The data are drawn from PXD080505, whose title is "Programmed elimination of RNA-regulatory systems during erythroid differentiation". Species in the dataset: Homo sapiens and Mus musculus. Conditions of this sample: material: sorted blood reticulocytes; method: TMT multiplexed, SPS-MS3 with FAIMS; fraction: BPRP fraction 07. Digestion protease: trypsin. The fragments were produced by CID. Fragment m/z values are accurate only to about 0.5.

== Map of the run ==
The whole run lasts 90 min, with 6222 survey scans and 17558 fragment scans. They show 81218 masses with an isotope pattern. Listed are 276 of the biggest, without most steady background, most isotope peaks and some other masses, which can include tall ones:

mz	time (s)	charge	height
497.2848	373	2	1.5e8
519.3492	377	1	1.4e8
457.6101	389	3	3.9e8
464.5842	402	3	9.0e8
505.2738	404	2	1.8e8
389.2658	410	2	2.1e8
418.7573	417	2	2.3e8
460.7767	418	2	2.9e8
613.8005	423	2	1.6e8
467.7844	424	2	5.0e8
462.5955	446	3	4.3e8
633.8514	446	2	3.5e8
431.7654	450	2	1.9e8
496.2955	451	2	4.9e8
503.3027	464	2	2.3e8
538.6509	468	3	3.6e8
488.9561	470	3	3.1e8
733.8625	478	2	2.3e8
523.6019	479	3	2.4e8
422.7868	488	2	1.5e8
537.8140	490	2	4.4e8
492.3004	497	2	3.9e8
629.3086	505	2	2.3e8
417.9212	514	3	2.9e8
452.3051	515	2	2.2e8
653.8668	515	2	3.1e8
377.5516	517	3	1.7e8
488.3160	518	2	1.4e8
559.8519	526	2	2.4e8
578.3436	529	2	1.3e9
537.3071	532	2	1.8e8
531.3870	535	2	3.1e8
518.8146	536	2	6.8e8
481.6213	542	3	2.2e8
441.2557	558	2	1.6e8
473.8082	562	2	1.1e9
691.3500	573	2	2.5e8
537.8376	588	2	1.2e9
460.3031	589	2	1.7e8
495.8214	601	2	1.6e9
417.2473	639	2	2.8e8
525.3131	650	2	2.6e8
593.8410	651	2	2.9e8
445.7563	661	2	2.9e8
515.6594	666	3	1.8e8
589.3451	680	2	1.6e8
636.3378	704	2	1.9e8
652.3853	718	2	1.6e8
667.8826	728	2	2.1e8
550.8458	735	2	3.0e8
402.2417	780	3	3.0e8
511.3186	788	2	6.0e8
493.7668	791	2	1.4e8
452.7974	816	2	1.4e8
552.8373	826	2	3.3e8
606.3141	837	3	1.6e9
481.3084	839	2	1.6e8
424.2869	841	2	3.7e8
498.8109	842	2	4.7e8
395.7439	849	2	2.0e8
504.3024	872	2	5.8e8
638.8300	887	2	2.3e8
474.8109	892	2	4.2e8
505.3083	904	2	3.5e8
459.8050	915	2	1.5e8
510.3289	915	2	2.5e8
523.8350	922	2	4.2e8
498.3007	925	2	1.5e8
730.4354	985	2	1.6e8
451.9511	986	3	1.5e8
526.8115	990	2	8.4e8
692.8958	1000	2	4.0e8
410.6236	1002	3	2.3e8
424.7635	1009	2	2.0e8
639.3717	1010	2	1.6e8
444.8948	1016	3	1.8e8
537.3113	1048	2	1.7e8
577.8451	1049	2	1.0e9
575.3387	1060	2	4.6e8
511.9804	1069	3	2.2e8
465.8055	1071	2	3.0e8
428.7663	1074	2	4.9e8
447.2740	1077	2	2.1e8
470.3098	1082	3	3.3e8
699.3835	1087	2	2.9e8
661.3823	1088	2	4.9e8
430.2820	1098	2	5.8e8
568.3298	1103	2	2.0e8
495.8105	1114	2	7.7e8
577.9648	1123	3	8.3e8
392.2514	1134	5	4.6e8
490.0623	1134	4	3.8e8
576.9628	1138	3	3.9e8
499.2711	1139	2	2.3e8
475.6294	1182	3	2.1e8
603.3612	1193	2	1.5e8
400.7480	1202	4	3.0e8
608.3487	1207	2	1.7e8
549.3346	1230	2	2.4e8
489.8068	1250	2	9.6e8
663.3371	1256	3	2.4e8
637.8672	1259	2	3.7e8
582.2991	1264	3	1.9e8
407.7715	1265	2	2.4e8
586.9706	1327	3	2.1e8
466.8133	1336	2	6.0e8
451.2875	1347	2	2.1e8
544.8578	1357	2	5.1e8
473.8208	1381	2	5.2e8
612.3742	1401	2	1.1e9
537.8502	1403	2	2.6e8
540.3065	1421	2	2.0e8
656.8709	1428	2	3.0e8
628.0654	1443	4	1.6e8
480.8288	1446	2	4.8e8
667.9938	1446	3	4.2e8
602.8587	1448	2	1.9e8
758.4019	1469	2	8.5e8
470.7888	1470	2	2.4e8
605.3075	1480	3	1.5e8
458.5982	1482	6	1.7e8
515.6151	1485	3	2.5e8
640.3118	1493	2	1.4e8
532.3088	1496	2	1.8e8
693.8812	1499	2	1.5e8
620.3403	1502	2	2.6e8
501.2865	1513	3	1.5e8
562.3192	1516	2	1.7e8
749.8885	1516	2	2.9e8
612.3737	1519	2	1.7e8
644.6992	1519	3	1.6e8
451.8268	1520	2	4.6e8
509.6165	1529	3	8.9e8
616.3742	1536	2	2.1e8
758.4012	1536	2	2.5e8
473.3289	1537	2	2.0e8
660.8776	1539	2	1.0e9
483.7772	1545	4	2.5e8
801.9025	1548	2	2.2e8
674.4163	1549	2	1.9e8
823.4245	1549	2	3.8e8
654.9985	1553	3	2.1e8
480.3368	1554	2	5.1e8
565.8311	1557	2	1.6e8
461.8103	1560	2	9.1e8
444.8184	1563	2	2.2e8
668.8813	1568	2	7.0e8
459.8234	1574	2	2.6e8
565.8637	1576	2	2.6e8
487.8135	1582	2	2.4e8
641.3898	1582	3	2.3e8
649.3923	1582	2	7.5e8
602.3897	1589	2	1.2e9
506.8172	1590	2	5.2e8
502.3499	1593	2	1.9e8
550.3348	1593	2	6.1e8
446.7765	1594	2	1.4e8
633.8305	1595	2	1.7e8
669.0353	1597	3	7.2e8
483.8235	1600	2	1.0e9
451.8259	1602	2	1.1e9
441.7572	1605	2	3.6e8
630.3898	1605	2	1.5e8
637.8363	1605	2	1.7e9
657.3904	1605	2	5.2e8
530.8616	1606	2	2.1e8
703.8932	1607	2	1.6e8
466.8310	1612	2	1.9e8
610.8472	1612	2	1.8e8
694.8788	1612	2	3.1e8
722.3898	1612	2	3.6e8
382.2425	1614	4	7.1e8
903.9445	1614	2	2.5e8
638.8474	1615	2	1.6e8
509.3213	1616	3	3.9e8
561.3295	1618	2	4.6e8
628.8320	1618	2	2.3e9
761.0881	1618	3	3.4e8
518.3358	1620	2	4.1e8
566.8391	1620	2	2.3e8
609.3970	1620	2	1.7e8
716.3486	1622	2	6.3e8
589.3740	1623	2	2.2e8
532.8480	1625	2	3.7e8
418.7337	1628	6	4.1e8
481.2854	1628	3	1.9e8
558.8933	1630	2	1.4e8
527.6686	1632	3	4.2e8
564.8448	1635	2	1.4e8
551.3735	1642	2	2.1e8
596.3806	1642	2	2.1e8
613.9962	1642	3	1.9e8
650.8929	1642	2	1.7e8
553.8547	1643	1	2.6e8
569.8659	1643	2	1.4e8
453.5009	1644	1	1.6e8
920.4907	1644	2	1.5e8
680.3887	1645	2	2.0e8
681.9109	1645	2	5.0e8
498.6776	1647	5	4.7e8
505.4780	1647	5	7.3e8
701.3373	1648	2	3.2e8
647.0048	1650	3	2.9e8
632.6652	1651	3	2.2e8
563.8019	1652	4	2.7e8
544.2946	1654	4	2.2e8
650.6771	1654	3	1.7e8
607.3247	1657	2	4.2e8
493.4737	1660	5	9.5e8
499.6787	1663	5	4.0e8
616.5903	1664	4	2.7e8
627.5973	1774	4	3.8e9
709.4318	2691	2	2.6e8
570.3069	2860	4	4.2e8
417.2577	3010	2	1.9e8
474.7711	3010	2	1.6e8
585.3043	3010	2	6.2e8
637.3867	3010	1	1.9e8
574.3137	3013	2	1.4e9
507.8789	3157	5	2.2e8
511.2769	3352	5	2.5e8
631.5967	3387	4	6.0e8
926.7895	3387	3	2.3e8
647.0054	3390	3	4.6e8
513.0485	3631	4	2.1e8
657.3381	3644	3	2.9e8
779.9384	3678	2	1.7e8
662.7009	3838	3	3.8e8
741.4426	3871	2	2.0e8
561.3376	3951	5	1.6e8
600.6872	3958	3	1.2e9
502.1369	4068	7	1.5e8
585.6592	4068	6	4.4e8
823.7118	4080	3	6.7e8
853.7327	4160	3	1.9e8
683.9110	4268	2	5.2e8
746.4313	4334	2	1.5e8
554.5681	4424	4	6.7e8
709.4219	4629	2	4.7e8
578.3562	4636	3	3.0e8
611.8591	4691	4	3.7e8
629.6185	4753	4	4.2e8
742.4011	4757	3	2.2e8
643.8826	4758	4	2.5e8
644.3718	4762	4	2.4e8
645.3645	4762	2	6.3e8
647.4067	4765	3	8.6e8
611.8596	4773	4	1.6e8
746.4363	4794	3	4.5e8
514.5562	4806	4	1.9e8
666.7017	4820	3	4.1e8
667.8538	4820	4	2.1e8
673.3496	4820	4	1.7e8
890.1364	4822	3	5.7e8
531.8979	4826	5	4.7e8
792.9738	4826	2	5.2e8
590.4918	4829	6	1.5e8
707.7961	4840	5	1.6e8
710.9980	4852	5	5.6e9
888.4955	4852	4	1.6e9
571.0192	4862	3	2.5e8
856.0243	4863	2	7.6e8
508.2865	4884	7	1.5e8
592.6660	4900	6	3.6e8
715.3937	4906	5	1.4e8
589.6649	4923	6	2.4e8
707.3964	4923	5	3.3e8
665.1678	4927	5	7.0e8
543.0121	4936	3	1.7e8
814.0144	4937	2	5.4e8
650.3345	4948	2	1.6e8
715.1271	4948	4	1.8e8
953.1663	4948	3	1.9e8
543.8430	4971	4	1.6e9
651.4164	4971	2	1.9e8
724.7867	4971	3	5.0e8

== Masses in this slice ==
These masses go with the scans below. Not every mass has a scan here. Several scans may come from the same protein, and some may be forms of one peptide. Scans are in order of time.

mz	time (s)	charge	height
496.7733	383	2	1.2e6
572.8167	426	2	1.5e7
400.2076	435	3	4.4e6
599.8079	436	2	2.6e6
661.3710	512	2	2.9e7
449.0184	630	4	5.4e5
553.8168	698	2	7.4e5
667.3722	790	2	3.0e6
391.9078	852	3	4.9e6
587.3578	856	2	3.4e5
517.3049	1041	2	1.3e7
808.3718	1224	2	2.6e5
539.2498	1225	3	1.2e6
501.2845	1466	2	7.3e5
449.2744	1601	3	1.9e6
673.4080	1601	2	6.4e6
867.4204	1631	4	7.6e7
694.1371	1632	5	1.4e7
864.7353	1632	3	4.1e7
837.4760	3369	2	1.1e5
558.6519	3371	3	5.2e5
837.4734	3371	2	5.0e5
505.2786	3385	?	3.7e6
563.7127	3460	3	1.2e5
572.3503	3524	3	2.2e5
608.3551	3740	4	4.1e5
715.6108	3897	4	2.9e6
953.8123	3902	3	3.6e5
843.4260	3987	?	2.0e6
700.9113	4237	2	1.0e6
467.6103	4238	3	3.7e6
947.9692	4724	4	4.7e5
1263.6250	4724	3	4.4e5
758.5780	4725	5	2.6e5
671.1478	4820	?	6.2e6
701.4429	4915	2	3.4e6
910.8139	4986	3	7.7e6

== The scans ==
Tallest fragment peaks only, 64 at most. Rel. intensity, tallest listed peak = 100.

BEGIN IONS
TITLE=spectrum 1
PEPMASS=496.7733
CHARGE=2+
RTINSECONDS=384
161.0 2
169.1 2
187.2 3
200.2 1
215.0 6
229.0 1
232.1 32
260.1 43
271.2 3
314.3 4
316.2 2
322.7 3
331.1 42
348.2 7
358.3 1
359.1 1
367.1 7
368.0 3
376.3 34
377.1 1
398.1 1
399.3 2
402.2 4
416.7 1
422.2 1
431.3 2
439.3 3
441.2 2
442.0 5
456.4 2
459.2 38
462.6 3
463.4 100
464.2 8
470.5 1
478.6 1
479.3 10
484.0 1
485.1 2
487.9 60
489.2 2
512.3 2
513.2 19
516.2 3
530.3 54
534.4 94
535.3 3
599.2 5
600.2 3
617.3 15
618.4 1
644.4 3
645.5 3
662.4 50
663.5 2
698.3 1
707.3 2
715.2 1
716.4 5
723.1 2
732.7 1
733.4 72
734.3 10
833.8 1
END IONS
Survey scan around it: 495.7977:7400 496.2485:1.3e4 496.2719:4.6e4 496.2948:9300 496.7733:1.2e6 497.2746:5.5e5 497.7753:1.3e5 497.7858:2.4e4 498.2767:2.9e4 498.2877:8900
Leading candidate: C[Carbamidomethyl]VAQASK[TMT6plex] - 99%
Marked peaks:
ion	m/z
y2	463.4
y3	534.4
y5	733.4
p-H2O++	487.9
b5	530.3
y4	662.4
b2	260.1
b3	331.1
b4	459.2
y1	376.3
a2	232.1
b5-NH3	513.2
b6	617.3
y5 13C	734.3
y2 13C	464.2
b6-H2O	599.2
y5-NH3	716.4
y3 13C	535.3
y4-H2O	644.4
y4 13C	663.5
b6 13C	618.4
y1 13C	377.1

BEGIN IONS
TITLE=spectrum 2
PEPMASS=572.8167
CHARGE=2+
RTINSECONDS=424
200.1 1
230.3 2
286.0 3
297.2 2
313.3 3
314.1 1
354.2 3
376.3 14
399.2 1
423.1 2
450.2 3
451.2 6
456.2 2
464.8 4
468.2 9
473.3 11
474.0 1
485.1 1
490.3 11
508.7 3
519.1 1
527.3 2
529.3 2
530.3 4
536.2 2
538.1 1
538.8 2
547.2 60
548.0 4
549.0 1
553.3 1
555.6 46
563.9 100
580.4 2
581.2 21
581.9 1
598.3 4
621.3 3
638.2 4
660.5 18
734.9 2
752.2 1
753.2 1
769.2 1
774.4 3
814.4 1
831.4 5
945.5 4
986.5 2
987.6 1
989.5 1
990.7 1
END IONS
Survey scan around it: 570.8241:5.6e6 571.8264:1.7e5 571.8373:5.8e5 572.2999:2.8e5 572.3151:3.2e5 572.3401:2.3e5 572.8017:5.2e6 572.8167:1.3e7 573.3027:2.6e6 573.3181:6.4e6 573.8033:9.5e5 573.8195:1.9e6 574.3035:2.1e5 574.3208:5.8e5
Leading candidate: QANGNLGNK[TMT6plex] - 99%
Marked peaks:
ion	m/z
p-H2O++	563.9
y3	547.2
b6-NH3	581.2
y4	660.5
y1	376.3
y2	490.3
y2-NH3 or y7++	473.3
b5-NH3	468.2
y6	831.4
y3-NH3	530.3
y7	945.5
b7-NH3	638.2
b6	598.3
a3	286.0
b4-NH3	354.2
y8++	508.7
y5	774.4
b3-NH3	297.2

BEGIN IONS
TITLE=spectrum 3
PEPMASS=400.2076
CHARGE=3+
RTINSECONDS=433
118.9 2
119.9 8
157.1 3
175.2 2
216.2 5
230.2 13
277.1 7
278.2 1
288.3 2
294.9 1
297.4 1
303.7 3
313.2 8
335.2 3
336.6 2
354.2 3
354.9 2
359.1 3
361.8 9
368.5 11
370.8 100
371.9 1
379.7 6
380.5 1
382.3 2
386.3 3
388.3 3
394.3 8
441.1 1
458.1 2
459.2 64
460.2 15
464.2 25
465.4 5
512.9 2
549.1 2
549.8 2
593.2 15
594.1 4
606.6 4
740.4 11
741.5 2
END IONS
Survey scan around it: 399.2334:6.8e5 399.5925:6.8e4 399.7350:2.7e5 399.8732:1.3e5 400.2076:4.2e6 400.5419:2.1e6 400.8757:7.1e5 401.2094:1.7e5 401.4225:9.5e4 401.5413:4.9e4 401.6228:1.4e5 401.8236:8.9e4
Leading candidate: TK[TMT6plex]FEEC[Carbamidomethyl]R - 99%
Marked peaks:
ion	m/z
y5++	370.8
b2	459.2
y3	464.2
b2 13C	460.2
y4	593.2
b2++	230.2
b4++	368.5
y5	740.4
y5-H2O++	361.8
immonium F	119.9
p-H2O+++	394.3
y3 13C	465.4
b3	606.6
y4 13C	594.1
b3++	303.7
y2	335.2
y1-H2O	157.1
y4-H2O++	288.3
y5 13C	741.5

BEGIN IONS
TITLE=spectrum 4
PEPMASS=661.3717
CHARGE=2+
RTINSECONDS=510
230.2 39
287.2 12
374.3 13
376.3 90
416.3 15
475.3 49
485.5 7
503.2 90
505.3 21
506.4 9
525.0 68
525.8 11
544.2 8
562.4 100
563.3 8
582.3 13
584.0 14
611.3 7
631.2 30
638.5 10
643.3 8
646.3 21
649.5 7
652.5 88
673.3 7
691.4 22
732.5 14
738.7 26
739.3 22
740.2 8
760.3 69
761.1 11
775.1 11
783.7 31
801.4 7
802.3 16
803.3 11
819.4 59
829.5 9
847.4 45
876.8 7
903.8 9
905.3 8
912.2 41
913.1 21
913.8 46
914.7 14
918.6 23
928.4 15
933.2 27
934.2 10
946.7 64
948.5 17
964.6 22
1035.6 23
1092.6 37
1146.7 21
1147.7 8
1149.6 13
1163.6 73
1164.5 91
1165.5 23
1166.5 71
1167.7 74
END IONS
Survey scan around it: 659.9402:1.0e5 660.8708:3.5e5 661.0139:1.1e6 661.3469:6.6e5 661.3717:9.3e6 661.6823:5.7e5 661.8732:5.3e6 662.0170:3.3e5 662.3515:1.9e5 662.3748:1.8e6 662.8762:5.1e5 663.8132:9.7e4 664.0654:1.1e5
Leading candidate: [TMT6plex]-GSEQESVK[TMT6plex] - 99%
Marked peaks:
ion	m/z
y3	562.4
y1	376.3
b3	503.2
p-H2O++	652.5
b5	760.3
b7	946.7
y5	819.4
y2 or a3	475.3
b6	847.4
b4	631.2
y7	1035.6
y4	691.4
y6	948.5
b7-H2O	928.4
b2	374.3
b1	287.2
b5 13C	761.1
b6-H2O	829.5
y3 13C	563.3
b3-H2O	485.5
y5-H2O	801.4
y4-H2O	673.3

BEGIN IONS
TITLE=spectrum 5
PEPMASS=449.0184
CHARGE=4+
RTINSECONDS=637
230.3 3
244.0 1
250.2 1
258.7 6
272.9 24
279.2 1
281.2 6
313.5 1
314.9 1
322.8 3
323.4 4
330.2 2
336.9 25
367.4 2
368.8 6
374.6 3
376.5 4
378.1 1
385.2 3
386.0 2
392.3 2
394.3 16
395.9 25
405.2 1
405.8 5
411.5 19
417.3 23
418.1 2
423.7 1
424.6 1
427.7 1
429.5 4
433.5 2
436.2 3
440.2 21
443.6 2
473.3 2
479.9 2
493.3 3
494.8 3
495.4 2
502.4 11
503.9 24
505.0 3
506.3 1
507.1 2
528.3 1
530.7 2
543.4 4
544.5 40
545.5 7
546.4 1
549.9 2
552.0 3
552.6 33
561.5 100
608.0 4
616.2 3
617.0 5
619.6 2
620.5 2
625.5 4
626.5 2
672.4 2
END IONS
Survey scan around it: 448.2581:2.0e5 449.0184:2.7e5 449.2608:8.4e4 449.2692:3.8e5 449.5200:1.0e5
Leading candidate: K[TMT6plex]WQDDTGK[TMT6plex]K[TMT6plex] - 65%
Marked peaks:
ion	m/z
y6++	561.5
b2	544.5
b3++	336.9
y3++	395.9
b2++	272.9
y5++	503.9
y7+++	417.3
b4++	394.3
b6++	502.4
b2 13C	545.5
y7++	625.5

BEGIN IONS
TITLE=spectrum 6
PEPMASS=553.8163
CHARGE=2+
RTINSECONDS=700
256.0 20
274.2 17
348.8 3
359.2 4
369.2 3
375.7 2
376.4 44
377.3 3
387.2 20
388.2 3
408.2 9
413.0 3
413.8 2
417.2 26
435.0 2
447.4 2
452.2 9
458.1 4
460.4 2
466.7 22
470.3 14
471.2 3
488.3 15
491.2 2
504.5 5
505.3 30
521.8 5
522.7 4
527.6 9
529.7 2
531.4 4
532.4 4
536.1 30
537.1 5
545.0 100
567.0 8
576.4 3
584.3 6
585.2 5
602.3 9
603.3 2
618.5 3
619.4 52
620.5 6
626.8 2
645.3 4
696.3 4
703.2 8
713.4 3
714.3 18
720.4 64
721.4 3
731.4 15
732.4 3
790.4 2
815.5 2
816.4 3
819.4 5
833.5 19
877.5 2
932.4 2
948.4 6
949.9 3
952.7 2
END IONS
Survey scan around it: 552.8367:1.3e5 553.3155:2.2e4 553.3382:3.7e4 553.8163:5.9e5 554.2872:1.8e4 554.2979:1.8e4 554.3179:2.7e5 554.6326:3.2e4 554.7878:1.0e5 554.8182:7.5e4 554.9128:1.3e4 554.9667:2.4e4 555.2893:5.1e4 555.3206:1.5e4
Leading candidate: SSVLTNEK[TMT6plex] - 99%
Marked peaks:
ion	m/z
p-H2O++	545.0
y4	720.4
y3	619.4
y1	376.4
y2	505.3
y5++	417.2
y6++	466.7
b3-H2O	256.0
b4	387.2
y5	833.5
b7-NH3	714.3
b3	274.2
b7	731.4
b5	488.3
b5-H2O	470.3
b6	602.3
y5-H2O++	408.2
y3 13C	620.5
b6-H2O	584.3
b7-H2O	713.4
y4 13C	721.4
y1 13C	377.3
b4-H2O	369.2
b4 13C	388.2
y5-NH3	816.4
b5-H2O 13C	471.2
b7 13C	732.4
y5-H2O	815.5
b6 13C	603.3

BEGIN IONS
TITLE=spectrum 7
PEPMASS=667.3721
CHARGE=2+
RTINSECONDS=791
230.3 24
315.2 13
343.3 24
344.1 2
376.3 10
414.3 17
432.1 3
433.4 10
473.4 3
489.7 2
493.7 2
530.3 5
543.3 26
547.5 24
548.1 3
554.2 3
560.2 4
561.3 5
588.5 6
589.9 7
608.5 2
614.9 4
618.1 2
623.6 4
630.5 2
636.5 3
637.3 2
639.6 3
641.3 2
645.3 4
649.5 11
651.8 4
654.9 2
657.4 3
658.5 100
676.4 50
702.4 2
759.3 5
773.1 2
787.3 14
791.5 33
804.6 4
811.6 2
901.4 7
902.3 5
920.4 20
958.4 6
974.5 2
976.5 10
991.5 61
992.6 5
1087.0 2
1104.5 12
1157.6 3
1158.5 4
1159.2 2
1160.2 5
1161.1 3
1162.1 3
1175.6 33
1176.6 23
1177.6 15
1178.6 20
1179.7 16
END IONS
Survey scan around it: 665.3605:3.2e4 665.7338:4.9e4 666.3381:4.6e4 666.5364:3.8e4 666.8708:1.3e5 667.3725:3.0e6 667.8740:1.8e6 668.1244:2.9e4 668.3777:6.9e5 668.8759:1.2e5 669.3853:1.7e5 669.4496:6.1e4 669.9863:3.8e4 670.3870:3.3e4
Leading candidate: [TMT6plex]-ALDEQDGK[TMT6plex] - 55%; [TMT6plex]-ALEDQDGK[TMT6plex] - 35%
The peaks leave doubt about the order of one residue pair.
Marked peaks for the first candidate:
ion	m/z
y4	676.4
y6	920.4
b2	414.3
y5-H2O	787.3
y2	433.4
y1	376.3
b6	901.4
b7	958.4
y3-H2O	530.3
a4	630.5

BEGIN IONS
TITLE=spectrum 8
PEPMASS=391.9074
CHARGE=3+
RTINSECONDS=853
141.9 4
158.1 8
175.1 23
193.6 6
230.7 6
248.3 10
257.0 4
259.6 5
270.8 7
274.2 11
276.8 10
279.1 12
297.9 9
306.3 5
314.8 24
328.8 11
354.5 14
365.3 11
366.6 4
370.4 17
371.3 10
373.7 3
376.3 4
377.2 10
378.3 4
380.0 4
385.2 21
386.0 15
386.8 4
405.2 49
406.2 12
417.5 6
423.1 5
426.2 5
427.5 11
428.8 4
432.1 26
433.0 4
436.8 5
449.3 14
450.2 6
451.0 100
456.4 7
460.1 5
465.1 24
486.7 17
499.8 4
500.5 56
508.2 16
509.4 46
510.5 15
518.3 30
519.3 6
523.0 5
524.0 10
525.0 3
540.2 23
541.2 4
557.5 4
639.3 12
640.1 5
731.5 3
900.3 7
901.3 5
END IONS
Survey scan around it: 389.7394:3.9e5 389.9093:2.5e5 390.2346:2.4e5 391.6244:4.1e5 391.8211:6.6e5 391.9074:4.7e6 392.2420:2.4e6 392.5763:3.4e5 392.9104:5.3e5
Leading candidate: [TMT6plex]-RGNVIMVR - 99%
Marked peaks:
ion	m/z
b6++	451.0
b7++	500.5
y3	405.2
y4	518.3
y1	175.1
b5++	385.2
b3++	279.1
y3 13C	406.2
b4++	328.8
y2	274.2
y1-NH3	158.1
y4 13C	519.3
b1++	193.6
y4++	259.6
b3	557.5
y6	731.5

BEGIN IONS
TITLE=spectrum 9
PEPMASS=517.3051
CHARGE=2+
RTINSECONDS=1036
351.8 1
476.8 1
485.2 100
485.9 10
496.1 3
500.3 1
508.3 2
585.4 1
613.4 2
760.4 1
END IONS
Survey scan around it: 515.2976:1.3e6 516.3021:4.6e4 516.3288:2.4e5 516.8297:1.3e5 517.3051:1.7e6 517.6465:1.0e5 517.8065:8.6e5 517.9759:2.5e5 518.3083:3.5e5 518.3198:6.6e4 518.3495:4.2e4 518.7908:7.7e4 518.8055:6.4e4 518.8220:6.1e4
Leading candidate: [TMT6plex]-GNVIM[Oxidation]VR - 90%
Marked peaks:
ion	m/z
p-H2O++	508.3
b4	613.4
b3	500.3
b5	760.4

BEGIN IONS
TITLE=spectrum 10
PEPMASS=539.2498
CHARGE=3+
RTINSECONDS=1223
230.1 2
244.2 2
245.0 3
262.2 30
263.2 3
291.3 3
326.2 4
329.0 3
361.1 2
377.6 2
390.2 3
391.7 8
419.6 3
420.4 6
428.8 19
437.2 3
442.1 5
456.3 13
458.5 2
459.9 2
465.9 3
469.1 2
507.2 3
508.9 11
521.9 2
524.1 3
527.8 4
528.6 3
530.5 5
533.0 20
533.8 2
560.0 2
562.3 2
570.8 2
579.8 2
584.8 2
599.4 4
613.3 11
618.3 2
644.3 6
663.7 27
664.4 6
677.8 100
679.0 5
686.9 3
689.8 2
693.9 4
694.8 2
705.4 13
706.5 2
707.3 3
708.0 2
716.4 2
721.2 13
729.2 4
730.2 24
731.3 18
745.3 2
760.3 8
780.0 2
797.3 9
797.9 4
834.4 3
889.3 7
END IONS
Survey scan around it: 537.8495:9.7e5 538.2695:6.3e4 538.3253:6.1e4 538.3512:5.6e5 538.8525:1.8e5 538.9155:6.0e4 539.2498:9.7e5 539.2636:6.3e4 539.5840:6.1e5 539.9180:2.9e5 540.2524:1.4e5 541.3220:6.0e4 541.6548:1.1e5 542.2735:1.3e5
Leading candidate: [TMT6plex]-VAC[Carbamidomethyl]AEEWQESR and a sodium ion in place of a proton (+21.982 Da), position not fixed by the fragments - 90%
Marked peaks:
ion	m/z
b9++	677.8
y2	262.2
y6++	428.8
y5	705.4
b6++	456.3
b10++	721.2
b8++ or b4-H2O	613.3
b5	760.3
y10++	644.3
y2-H2O	244.2
y5 13C	706.5

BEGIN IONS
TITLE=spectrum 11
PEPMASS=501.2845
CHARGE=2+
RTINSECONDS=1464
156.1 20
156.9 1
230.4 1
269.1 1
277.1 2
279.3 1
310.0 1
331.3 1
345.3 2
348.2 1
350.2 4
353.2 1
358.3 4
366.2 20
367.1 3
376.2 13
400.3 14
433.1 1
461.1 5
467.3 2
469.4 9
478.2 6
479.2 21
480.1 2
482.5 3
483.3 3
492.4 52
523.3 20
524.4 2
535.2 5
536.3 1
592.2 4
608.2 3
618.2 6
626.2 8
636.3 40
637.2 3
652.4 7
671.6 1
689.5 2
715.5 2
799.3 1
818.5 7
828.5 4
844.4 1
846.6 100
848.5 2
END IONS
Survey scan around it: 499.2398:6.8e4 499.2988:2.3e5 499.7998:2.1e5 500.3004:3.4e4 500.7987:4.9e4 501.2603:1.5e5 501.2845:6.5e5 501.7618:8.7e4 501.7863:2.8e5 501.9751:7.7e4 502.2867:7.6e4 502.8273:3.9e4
Leading candidate: [TMT6plex]-TGFTPLH - 95%
Marked peaks:
ion	m/z
b6	846.6
p-H2O++	492.4
b4	636.3
y3	366.2
y1	156.1
a6	818.5
b4-H2O	618.2
b3	535.2
b6-H2O	828.5
y3 13C	367.1
b4 13C	637.2
y4	467.3
b3 13C	536.3

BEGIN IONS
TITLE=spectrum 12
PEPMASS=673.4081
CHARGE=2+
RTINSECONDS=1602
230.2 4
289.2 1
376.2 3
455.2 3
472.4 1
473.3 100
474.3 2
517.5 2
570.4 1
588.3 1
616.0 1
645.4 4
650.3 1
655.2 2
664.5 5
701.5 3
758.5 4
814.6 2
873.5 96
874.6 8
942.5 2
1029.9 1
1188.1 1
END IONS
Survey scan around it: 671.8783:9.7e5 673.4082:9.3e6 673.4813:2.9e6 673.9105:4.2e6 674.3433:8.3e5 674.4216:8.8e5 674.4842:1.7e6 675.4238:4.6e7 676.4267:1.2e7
Leading candidate: [TMT6plex]-SSLQLDPK[TMT6plex] - 99%
Marked peaks:
ion	m/z
y2	473.3
b6	873.5
b6 13C	874.6
p-H2O++	664.5
b5	758.5
b4	645.4
y4	701.5
y2-H2O	455.2
y2 13C	474.3
y3	588.3
a1	289.2
y3-H2O	570.4

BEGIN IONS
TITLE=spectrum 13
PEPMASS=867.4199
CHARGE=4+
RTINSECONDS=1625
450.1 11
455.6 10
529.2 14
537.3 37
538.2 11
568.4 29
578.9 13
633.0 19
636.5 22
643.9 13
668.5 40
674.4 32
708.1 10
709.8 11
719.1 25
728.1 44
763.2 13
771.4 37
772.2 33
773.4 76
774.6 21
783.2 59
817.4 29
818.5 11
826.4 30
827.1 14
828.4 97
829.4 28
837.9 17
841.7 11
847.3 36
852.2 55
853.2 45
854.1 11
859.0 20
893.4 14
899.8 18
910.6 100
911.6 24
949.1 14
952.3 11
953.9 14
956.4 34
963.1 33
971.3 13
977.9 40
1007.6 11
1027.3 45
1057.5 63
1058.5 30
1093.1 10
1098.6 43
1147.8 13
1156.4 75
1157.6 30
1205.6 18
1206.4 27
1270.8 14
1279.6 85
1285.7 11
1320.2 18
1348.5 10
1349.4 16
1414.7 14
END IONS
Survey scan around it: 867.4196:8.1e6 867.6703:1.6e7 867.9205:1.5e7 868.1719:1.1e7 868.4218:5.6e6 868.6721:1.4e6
Leading candidate: [TMT6plex]-QGSTAVHPQEATQSSWQEEVTQGPHSFQR - 99%
Marked peaks:
ion	m/z
b7	910.6
y7	828.4
y22++	1279.6
b6	773.4
b19++ or y10	1156.4
y9	1057.5
b13++	783.2
b17++	1027.3
b11++	668.5
b25+++	977.9
y6	771.4
y4	537.3
y8	956.4
b16++	963.1
b5 or y5	674.4
b14++	826.4
y9 13C	1058.5
b14-H2O++	817.4
b9++	568.4
y7 13C	829.4
b12++	719.1
b7 13C	911.6
b6 13C	774.6
b10++	633.0
b20++	1205.6
b22++	1320.2
b7-NH3	893.4
y12	1414.7
y10++	578.9
y11	1285.7
y3	450.1
y4 13C	538.2
y16++	952.3
b8	1007.6
y12++	708.1

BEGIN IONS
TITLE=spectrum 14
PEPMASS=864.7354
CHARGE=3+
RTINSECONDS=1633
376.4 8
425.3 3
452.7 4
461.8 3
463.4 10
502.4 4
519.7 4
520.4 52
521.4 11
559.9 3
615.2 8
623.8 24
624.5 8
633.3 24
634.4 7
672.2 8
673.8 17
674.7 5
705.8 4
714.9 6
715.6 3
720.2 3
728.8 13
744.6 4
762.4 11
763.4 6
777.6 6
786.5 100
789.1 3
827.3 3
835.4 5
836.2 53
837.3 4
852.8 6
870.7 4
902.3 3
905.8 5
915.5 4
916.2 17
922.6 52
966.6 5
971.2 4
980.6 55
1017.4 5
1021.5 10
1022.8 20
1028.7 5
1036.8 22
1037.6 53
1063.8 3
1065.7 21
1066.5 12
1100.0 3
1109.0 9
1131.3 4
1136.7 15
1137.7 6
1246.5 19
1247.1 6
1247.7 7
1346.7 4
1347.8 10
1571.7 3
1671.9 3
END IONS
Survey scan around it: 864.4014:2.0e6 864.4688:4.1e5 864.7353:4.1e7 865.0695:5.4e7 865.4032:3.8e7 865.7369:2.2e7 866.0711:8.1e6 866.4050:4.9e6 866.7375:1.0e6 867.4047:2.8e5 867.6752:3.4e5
Leading candidate: [TMT6plex]-HTGC[Carbamidomethyl]C[Carbamidomethyl]GDNDPIDVC[Carbamidomethyl]EIGSK[TMT6plex] - 99%
Marked peaks:
ion	m/z
b12++	786.5
b15++	980.6
b13++	836.2
y6	922.6
y3	520.4
y4	633.3
b9++	623.8
b16++	1036.8
b17++	1065.7
b9	1246.5
y10++	673.8
b14++	916.2
y8	1136.7
b11++	728.8
y5	762.4
y3 13C	521.4
y2	463.4
y7	1021.5
b18++	1109.0
b10++	672.2
y1	376.4
y4 13C	634.4
y5 13C	763.4
y8 13C	1137.7
b7	1017.4
b8	1131.3
y10	1346.7
y3-H2O	502.4
y5-H2O	744.6
b18-H2O++	1100.0
b12	1571.7
b6	902.3
y6++	461.8

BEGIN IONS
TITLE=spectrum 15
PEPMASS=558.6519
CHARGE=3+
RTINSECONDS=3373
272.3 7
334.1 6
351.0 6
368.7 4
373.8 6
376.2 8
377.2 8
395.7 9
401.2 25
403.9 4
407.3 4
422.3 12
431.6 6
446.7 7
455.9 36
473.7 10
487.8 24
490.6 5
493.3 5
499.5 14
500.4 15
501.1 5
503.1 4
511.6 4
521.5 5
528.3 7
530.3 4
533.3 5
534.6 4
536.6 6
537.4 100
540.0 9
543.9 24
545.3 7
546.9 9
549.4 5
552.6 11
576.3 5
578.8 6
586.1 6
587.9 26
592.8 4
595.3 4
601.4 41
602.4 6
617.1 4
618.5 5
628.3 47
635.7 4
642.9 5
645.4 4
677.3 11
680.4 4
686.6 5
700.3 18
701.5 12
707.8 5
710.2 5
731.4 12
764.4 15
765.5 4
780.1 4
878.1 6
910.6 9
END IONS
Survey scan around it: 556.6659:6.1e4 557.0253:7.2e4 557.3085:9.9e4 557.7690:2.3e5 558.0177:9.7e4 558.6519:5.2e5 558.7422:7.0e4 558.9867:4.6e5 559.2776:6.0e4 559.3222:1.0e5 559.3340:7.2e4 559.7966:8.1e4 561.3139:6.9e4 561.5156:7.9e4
Leading candidate: [TMT6plex]-QATFSPIVTVEPR - 99%
Marked peaks:
ion	m/z
b8++	537.4
b10-H2O++	628.3
y5	601.4
y8++	455.9
b9++	587.9
y3	401.2
b7++	487.8
y6	700.3
b5	764.4
y4	500.4
y9++	499.5
b6-H2O++	422.3
b4	677.3
p-H2O+++	552.6
y8	910.6
y2	272.3
y5 13C	602.4
y7++	407.3
b3	530.3
b5 13C	765.5

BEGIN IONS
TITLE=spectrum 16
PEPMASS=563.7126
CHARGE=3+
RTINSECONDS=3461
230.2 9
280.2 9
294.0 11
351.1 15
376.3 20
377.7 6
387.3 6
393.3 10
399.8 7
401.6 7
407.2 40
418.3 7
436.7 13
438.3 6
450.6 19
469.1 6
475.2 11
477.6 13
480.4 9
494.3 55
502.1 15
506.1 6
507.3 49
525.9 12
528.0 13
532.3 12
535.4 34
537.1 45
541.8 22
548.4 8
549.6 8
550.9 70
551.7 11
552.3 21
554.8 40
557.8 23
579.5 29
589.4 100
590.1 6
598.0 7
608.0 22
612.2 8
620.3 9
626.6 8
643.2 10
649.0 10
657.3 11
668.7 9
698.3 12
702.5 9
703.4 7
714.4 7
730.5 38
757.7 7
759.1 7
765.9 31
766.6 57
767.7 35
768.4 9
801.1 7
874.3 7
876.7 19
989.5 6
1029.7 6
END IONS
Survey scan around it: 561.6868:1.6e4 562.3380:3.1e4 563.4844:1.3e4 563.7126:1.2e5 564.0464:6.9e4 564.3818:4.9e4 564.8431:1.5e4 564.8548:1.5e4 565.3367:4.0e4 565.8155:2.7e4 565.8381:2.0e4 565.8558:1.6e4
Leading candidate: [TMT6plex]-K[TMT6plex]LLSSLGGVK[TMT6plex] - 99%
Marked peaks:
ion	m/z
y4	589.4
b6++	550.9
b5++	494.3
b3++	407.2
b7++	579.5
p-H2O+++	557.8
b8++	608.0
y9++	552.3
y1	376.3
y7	876.7
b2++	351.1
y3	532.3
y2	475.2
y5	702.5
y8	989.5

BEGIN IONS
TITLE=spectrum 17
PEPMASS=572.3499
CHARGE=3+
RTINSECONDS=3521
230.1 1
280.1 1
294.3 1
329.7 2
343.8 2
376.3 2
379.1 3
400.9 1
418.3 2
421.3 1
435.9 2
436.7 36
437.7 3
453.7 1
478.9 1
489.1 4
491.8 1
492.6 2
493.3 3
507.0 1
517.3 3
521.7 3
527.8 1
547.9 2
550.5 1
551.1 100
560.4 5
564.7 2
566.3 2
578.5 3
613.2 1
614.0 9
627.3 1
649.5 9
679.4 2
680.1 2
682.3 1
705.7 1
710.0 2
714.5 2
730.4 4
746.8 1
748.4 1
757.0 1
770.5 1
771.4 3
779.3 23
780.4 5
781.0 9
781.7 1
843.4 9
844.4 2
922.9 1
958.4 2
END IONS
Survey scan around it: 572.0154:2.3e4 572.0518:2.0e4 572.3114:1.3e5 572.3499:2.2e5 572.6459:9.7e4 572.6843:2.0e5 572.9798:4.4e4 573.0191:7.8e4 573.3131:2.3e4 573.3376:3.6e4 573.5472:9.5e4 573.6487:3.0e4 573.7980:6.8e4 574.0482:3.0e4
Leading candidate: [TMT6plex]-K[TMT6plex]VADIGLAAWGR - 99%
Marked peaks:
ion	m/z
b4++	436.7
b8++	614.0
b9++	649.5
y8	843.4
y5	560.4
y7	730.4
y4	489.1
b7++	578.5
b6++	521.7
b5++	493.3
b2++	343.8
y11++	564.7
p-H2O+++	566.3
y8 13C	844.4

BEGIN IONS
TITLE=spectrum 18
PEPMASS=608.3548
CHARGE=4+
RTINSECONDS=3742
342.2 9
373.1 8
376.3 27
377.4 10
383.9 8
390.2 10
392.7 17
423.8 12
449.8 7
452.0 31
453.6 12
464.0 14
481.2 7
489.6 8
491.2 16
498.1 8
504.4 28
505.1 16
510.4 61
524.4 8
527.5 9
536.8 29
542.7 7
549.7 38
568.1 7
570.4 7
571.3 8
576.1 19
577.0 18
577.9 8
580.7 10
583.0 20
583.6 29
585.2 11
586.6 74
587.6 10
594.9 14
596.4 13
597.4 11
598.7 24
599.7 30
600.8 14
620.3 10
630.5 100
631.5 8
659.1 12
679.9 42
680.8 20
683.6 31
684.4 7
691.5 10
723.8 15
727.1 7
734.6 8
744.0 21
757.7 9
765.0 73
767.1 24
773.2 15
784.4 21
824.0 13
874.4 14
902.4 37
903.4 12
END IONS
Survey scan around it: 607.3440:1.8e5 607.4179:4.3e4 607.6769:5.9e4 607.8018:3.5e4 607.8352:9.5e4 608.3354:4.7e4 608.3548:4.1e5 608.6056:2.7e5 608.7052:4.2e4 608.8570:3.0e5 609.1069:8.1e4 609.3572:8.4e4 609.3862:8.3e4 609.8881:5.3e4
Leading candidate: [TMT6plex]-LNLLTC[Carbamidomethyl]QVK[TMT6plex]PNAEDK[TMT6plex] - 99%
Marked peaks:
ion	m/z
y7++	630.5
b8++	586.6
b9++	765.0
y8++	679.9
y10+++	549.7
y6	902.4
b4	683.6
b7++	536.8
y1	376.3
y9++	744.0
b5	784.4
y2	491.2
y11++	874.4
y10++	824.0
y6 13C	903.4
y3	620.3
y1 13C	377.4
b3	570.4
b4 13C	684.4

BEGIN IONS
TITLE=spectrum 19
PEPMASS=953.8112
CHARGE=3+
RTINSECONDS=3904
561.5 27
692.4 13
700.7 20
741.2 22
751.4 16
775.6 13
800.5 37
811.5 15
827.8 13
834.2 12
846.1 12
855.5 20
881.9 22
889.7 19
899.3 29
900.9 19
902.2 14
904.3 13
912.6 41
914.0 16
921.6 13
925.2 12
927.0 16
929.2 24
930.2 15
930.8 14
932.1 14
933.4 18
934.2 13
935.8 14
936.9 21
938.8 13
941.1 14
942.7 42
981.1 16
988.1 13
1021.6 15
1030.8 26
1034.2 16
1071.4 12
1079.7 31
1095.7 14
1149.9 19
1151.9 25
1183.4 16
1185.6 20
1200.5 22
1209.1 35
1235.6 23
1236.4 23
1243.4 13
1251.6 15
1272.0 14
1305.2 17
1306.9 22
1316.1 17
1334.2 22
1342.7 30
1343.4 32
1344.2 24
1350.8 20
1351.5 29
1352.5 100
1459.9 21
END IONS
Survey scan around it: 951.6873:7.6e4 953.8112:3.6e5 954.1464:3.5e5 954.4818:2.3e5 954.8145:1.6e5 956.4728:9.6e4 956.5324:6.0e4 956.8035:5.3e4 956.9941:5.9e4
Leading candidate: [TMT6plex]-NVNNEVHFFENNNFNTIANK[TMT6plex] with a sodium ion in place of a proton (+21.982 Da) (unlocalised) - 90%
Marked peaks:
ion	m/z
y13++ or b13++	912.6
b5	800.5
y18++	1209.1
b6	899.3
y3	561.5
y15++	1030.8
b18++	1185.6
b12++	855.5
y6	889.7
y14++	981.1
y5	775.6

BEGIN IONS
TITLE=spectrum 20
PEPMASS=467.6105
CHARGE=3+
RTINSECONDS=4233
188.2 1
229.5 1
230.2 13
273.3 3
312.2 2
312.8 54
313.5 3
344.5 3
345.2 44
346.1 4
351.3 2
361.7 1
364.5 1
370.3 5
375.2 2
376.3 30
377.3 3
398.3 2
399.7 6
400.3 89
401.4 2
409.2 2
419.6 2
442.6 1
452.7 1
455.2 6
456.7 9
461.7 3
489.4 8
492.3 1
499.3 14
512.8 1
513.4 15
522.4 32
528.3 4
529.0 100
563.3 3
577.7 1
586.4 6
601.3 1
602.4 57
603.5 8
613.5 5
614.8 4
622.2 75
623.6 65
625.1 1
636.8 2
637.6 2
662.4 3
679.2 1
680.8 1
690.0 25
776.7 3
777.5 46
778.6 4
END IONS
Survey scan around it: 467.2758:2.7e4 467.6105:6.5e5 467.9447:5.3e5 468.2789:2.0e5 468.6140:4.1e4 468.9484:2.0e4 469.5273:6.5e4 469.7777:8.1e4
Leading candidate: [TMT6plex]-DFAVDIIK[TMT6plex] and a sodium ion in place of a proton (+21.982 Da), position not fixed by the fragments - 90%
Marked peaks:
ion	m/z
y7++	529.0
b5++	400.3
y3	602.4
b1	345.2
y1	376.3
b7++	513.4
b6++	456.7
y3 13C	603.5
y2	489.4
y6++	455.2
y4++	370.3
b3	563.3
y1 13C	377.3
b4	662.4

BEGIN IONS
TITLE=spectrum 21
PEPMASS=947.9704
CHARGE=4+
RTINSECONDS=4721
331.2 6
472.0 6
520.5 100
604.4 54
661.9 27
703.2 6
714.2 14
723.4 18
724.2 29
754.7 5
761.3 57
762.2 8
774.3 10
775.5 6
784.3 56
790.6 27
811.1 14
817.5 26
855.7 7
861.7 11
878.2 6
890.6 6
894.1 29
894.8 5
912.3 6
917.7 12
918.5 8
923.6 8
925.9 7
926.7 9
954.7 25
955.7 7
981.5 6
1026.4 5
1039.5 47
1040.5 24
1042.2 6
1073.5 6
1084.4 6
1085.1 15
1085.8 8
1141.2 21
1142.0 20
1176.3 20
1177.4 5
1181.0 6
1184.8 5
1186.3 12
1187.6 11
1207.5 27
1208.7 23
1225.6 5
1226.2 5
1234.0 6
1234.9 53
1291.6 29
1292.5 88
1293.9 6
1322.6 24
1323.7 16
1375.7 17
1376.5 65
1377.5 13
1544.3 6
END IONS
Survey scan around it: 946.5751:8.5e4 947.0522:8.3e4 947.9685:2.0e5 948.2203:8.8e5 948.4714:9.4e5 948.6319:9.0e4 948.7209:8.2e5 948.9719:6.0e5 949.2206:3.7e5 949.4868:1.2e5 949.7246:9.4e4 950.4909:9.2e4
Leading candidate: [TMT6plex]-LEWLQQHPGEATC[Carbamidomethyl]AGPYLSVDPAPPAAEQDVGR - 90%
Marked peaks:
ion	m/z
y10++	520.5
y12++	604.4
y10	1039.5
b10++	724.2
b21++	1291.6
y13++	661.9
y12	1207.5
b15++	954.7
y13	1322.6
y10 13C	1040.5
y12 13C	1208.7
b18++	1141.2
b23++	1375.7
y13 13C	1323.7
y7	774.3
y21++	1085.8
b14++	925.9
b17++	1084.4
b13++	890.6
y3	331.2
y7 13C	775.5
y6	703.2
b20++	1234.0
b19++	1184.8

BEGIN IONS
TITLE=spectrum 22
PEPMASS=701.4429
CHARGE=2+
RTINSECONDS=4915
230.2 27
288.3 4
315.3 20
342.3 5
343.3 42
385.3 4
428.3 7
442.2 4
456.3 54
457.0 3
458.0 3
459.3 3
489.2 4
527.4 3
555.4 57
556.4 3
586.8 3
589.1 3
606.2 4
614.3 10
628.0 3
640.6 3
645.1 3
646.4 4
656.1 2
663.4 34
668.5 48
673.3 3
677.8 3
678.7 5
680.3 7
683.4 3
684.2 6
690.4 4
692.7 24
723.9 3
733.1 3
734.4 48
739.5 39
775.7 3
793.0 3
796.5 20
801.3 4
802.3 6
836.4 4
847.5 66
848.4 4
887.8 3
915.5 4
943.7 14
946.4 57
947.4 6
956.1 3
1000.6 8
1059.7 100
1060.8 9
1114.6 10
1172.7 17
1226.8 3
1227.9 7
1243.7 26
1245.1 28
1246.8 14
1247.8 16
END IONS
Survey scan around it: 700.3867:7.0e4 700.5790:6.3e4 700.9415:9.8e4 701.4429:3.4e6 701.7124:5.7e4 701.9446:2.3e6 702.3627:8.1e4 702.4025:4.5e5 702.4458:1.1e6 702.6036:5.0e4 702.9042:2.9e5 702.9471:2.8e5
Leading candidate: [TMT6plex]-ILVLAGFGNLR - 99%
Marked peaks:
ion	m/z
y10	1059.7
y8	847.5
b3	555.4
y9	946.4
b2	456.3
b4	668.5
y7	734.4
b1	343.3
b5	739.5
y6	663.4
p-H2O++	692.7
b6	796.5
a1	315.3
b7	943.7
b9	1114.6
y10 13C	1060.8
b8	1000.6
b10	1227.9
a2	428.3
y9 13C	947.4
y2	288.3
y3-NH3	385.3
y8 13C	848.4
y4-NH3	442.2
a3	527.4
y4	459.3
b3 13C	556.4
a4	640.6

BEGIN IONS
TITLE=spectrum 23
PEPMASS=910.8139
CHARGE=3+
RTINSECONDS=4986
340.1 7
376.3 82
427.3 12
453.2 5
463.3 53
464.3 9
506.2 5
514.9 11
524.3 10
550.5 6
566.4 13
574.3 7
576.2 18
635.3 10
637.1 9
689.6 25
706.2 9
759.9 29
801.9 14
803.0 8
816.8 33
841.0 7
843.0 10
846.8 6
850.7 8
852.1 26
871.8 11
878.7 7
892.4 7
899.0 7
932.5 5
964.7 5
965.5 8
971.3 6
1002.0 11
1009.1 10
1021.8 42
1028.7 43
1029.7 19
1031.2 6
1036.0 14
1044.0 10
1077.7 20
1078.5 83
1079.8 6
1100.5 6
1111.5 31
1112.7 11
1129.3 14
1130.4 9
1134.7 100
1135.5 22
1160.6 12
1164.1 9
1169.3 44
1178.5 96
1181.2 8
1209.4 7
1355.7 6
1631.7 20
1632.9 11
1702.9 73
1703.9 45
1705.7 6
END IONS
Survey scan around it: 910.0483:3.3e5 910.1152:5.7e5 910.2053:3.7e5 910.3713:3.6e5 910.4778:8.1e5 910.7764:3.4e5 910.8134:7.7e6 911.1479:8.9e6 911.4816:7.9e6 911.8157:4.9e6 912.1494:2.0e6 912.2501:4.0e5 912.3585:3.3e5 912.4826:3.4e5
Leading candidate: [TMT6plex]-TWTLC[Carbamidomethyl]GT[Phospho]PEYLAPEIILSK[TMT6plex] - 40%; [TMT6plex]-TWT[Phospho]LC[Carbamidomethyl]GTPEYLAPEIILSK[TMT6plex] - 40%; [TMT6plex]-T[Phospho]WTLC[Carbamidomethyl]GTPEYLAPEIILSK[TMT6plex] - 10%; [TMT6plex]-TWTLC[Carbamidomethyl]GTPEY[Phospho]LAPEIILSK[TMT6plex] - 5%
These differ only in where the modification sits.
Marked peaks for the first candidate:
ion	m/z
b17++	1134.7
b18++	1178.5
b16++	1078.5
y1	376.3
b12	1702.9
y2	463.3
b12 13C	1703.9
b18-H2O++	1169.3
y7	1028.7
b15++	1021.8
b11++	816.8
b7-H2O	1111.5
b10++	759.9
b12++	852.1
y4	689.6
b11	1631.7
y7 13C	1029.7
y3	576.2
b18-H3PO4++ or b7	1129.3
y12++	801.9
y14-H3PO4++	871.8
y7++	514.9
b7-H2O 13C	1112.7
b11 13C	1632.9
b12-H2O++ or y13-H3PO4++	843.0
y2 13C	464.3
y8++	550.5
b9	1355.7

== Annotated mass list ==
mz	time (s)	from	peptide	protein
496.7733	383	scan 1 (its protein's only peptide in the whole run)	C[Carbamidomethyl]VAQASK[TMT6plex]	Psmd11 (rests on one peptide)
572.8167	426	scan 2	QANGNLGNK[TMT6plex]	Ank1
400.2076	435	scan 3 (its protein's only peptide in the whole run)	TK[TMT6plex]FEEC[Carbamidomethyl]R	Ranbp1 (rests on one peptide)
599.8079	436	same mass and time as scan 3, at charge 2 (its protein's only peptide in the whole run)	TK[TMT6plex]FEEC[Carbamidomethyl]R	Ranbp1 (rests on one peptide)
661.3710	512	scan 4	[TMT6plex]-GSEQESVK[TMT6plex]	Prkaca
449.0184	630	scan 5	K[TMT6plex]WQDDTGK[TMT6plex]K[TMT6plex] (uncertain)	Rpl3, if the peptide is right
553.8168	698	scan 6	SSVLTNEK[TMT6plex]	Sorbs1
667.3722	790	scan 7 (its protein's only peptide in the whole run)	[TMT6plex]-ALDEQDGK[TMT6plex] (uncertain)	Gtpbp10, if the peptide is right (rests on one peptide)
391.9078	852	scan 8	[TMT6plex]-RGNVIMVR	Ank1
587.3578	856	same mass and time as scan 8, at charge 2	[TMT6plex]-RGNVIMVR	Ank1
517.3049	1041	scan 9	[TMT6plex]-GNVIM[Oxidation]VR	Ank1
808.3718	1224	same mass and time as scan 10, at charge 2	[TMT6plex]-VAC[Carbamidomethyl]AEEWQESR + a sodium ion in place of a proton (+21.982 Da) (site open)	Tiprl
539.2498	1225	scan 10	[TMT6plex]-VAC[Carbamidomethyl]AEEWQESR and a sodium ion in place of a proton (+21.982 Da), position not fixed by the fragments	Tiprl
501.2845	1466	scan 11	[TMT6plex]-TGFTPLH	Ank1
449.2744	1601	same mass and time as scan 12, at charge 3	[TMT6plex]-SSLQLDPK[TMT6plex]	Asap1
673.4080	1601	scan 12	[TMT6plex]-SSLQLDPK[TMT6plex]	Asap1
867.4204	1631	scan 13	[TMT6plex]-QGSTAVHPQEATQSSWQEEVTQGPHSFQR	Ank1
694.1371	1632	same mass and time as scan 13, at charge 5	[TMT6plex]-QGSTAVHPQEATQSSWQEEVTQGPHSFQR	Ank1
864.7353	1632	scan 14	[TMT6plex]-HTGC[Carbamidomethyl]C[Carbamidomethyl]GDNDPIDVC[Carbamidomethyl]EIGSK[TMT6plex]	Ppa1
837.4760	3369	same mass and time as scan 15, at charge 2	[TMT6plex]-QATFSPIVTVEPR	Ank1
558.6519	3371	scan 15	[TMT6plex]-QATFSPIVTVEPR	Ank1
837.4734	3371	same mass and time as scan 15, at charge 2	[TMT6plex]-QATFSPIVTVEPR	Ank1
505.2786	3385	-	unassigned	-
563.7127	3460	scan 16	[TMT6plex]-K[TMT6plex]LLSSLGGVK[TMT6plex]	Gcn1
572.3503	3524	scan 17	[TMT6plex]-K[TMT6plex]VADIGLAAWGR	Ahcy
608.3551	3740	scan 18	[TMT6plex]-LNLLTC[Carbamidomethyl]QVK[TMT6plex]PNAEDK[TMT6plex]	Asap1
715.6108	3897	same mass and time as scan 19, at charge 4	[TMT6plex]-NVNNEVHFFENNNFNTIANK[TMT6plex] with a sodium ion in place of a proton (+21.982 Da); the site is not settled	Eif2a
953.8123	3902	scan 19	[TMT6plex]-NVNNEVHFFENNNFNTIANK[TMT6plex] with a sodium ion in place of a proton (+21.982 Da); the site is not settled	Eif2a
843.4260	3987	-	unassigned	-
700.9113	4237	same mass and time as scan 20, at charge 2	[TMT6plex]-DFAVDIIK[TMT6plex] and a sodium ion in place of a proton (+21.982 Da), position not fixed by the fragments	Ppa1
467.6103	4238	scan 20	[TMT6plex]-DFAVDIIK[TMT6plex] + a sodium ion in place of a proton (+21.982 Da) (site open)	Ppa1
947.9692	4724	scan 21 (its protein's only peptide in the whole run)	[TMT6plex]-LEWLQQHPGEATC[Carbamidomethyl]AGPYLSVDPAPPAAEQDVGR	Dohh (rests on one peptide)
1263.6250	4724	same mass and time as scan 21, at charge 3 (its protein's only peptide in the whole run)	[TMT6plex]-LEWLQQHPGEATC[Carbamidomethyl]AGPYLSVDPAPPAAEQDVGR	Dohh (rests on one peptide)
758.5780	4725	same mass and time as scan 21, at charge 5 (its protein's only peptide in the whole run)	[TMT6plex]-LEWLQQHPGEATC[Carbamidomethyl]AGPYLSVDPAPPAAEQDVGR	Dohh (rests on one peptide)
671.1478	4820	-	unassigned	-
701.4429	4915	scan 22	[TMT6plex]-ILVLAGFGNLR	Eif2a
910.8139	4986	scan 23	[TMT6plex]-TWTLC[Carbamidomethyl]GT[Phospho]PEYLAPEIILSK[TMT6plex] (site uncertain)	Prkaca (or a close relative)

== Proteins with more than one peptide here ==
- Scans 2, 8, 9, 11, 13 and 15: 6 peptides of Ankyrin-1 (Ank1, Q02357). These scans cover residues 201-207, 245-252, 654-662, 1121-1133 and 1695-1723 of its 1862 residues.
- Scans 4 and 23: 2 peptides of cAMP-dependent protein kinase catalytic subunit alpha (Prkaca, P05132). These scans cover residues 10-17 and 196-214 of its 351 residues. 1 of the peptides could also come from a close relative.
- Scans 12 and 18: 2 peptides of Arf-GAP with SH3 domain, ANK repeat and PH domain-containing protein 1 (Asap1, Q9QWY8). These scans cover residues 295-302 and 383-397 of its 1147 residues.
- Scans 14 and 20: 2 peptides of Inorganic pyrophosphatase (Ppa1, Q9D819). These scans cover residues 110-128 and 214-221 of its 289 residues.
- Scans 19 and 22: 2 peptides of Eukaryotic translation initiation factor 2A (Eif2a, Q8BJW6). These scans cover residues 145-164 and 328-338 of its 581 residues.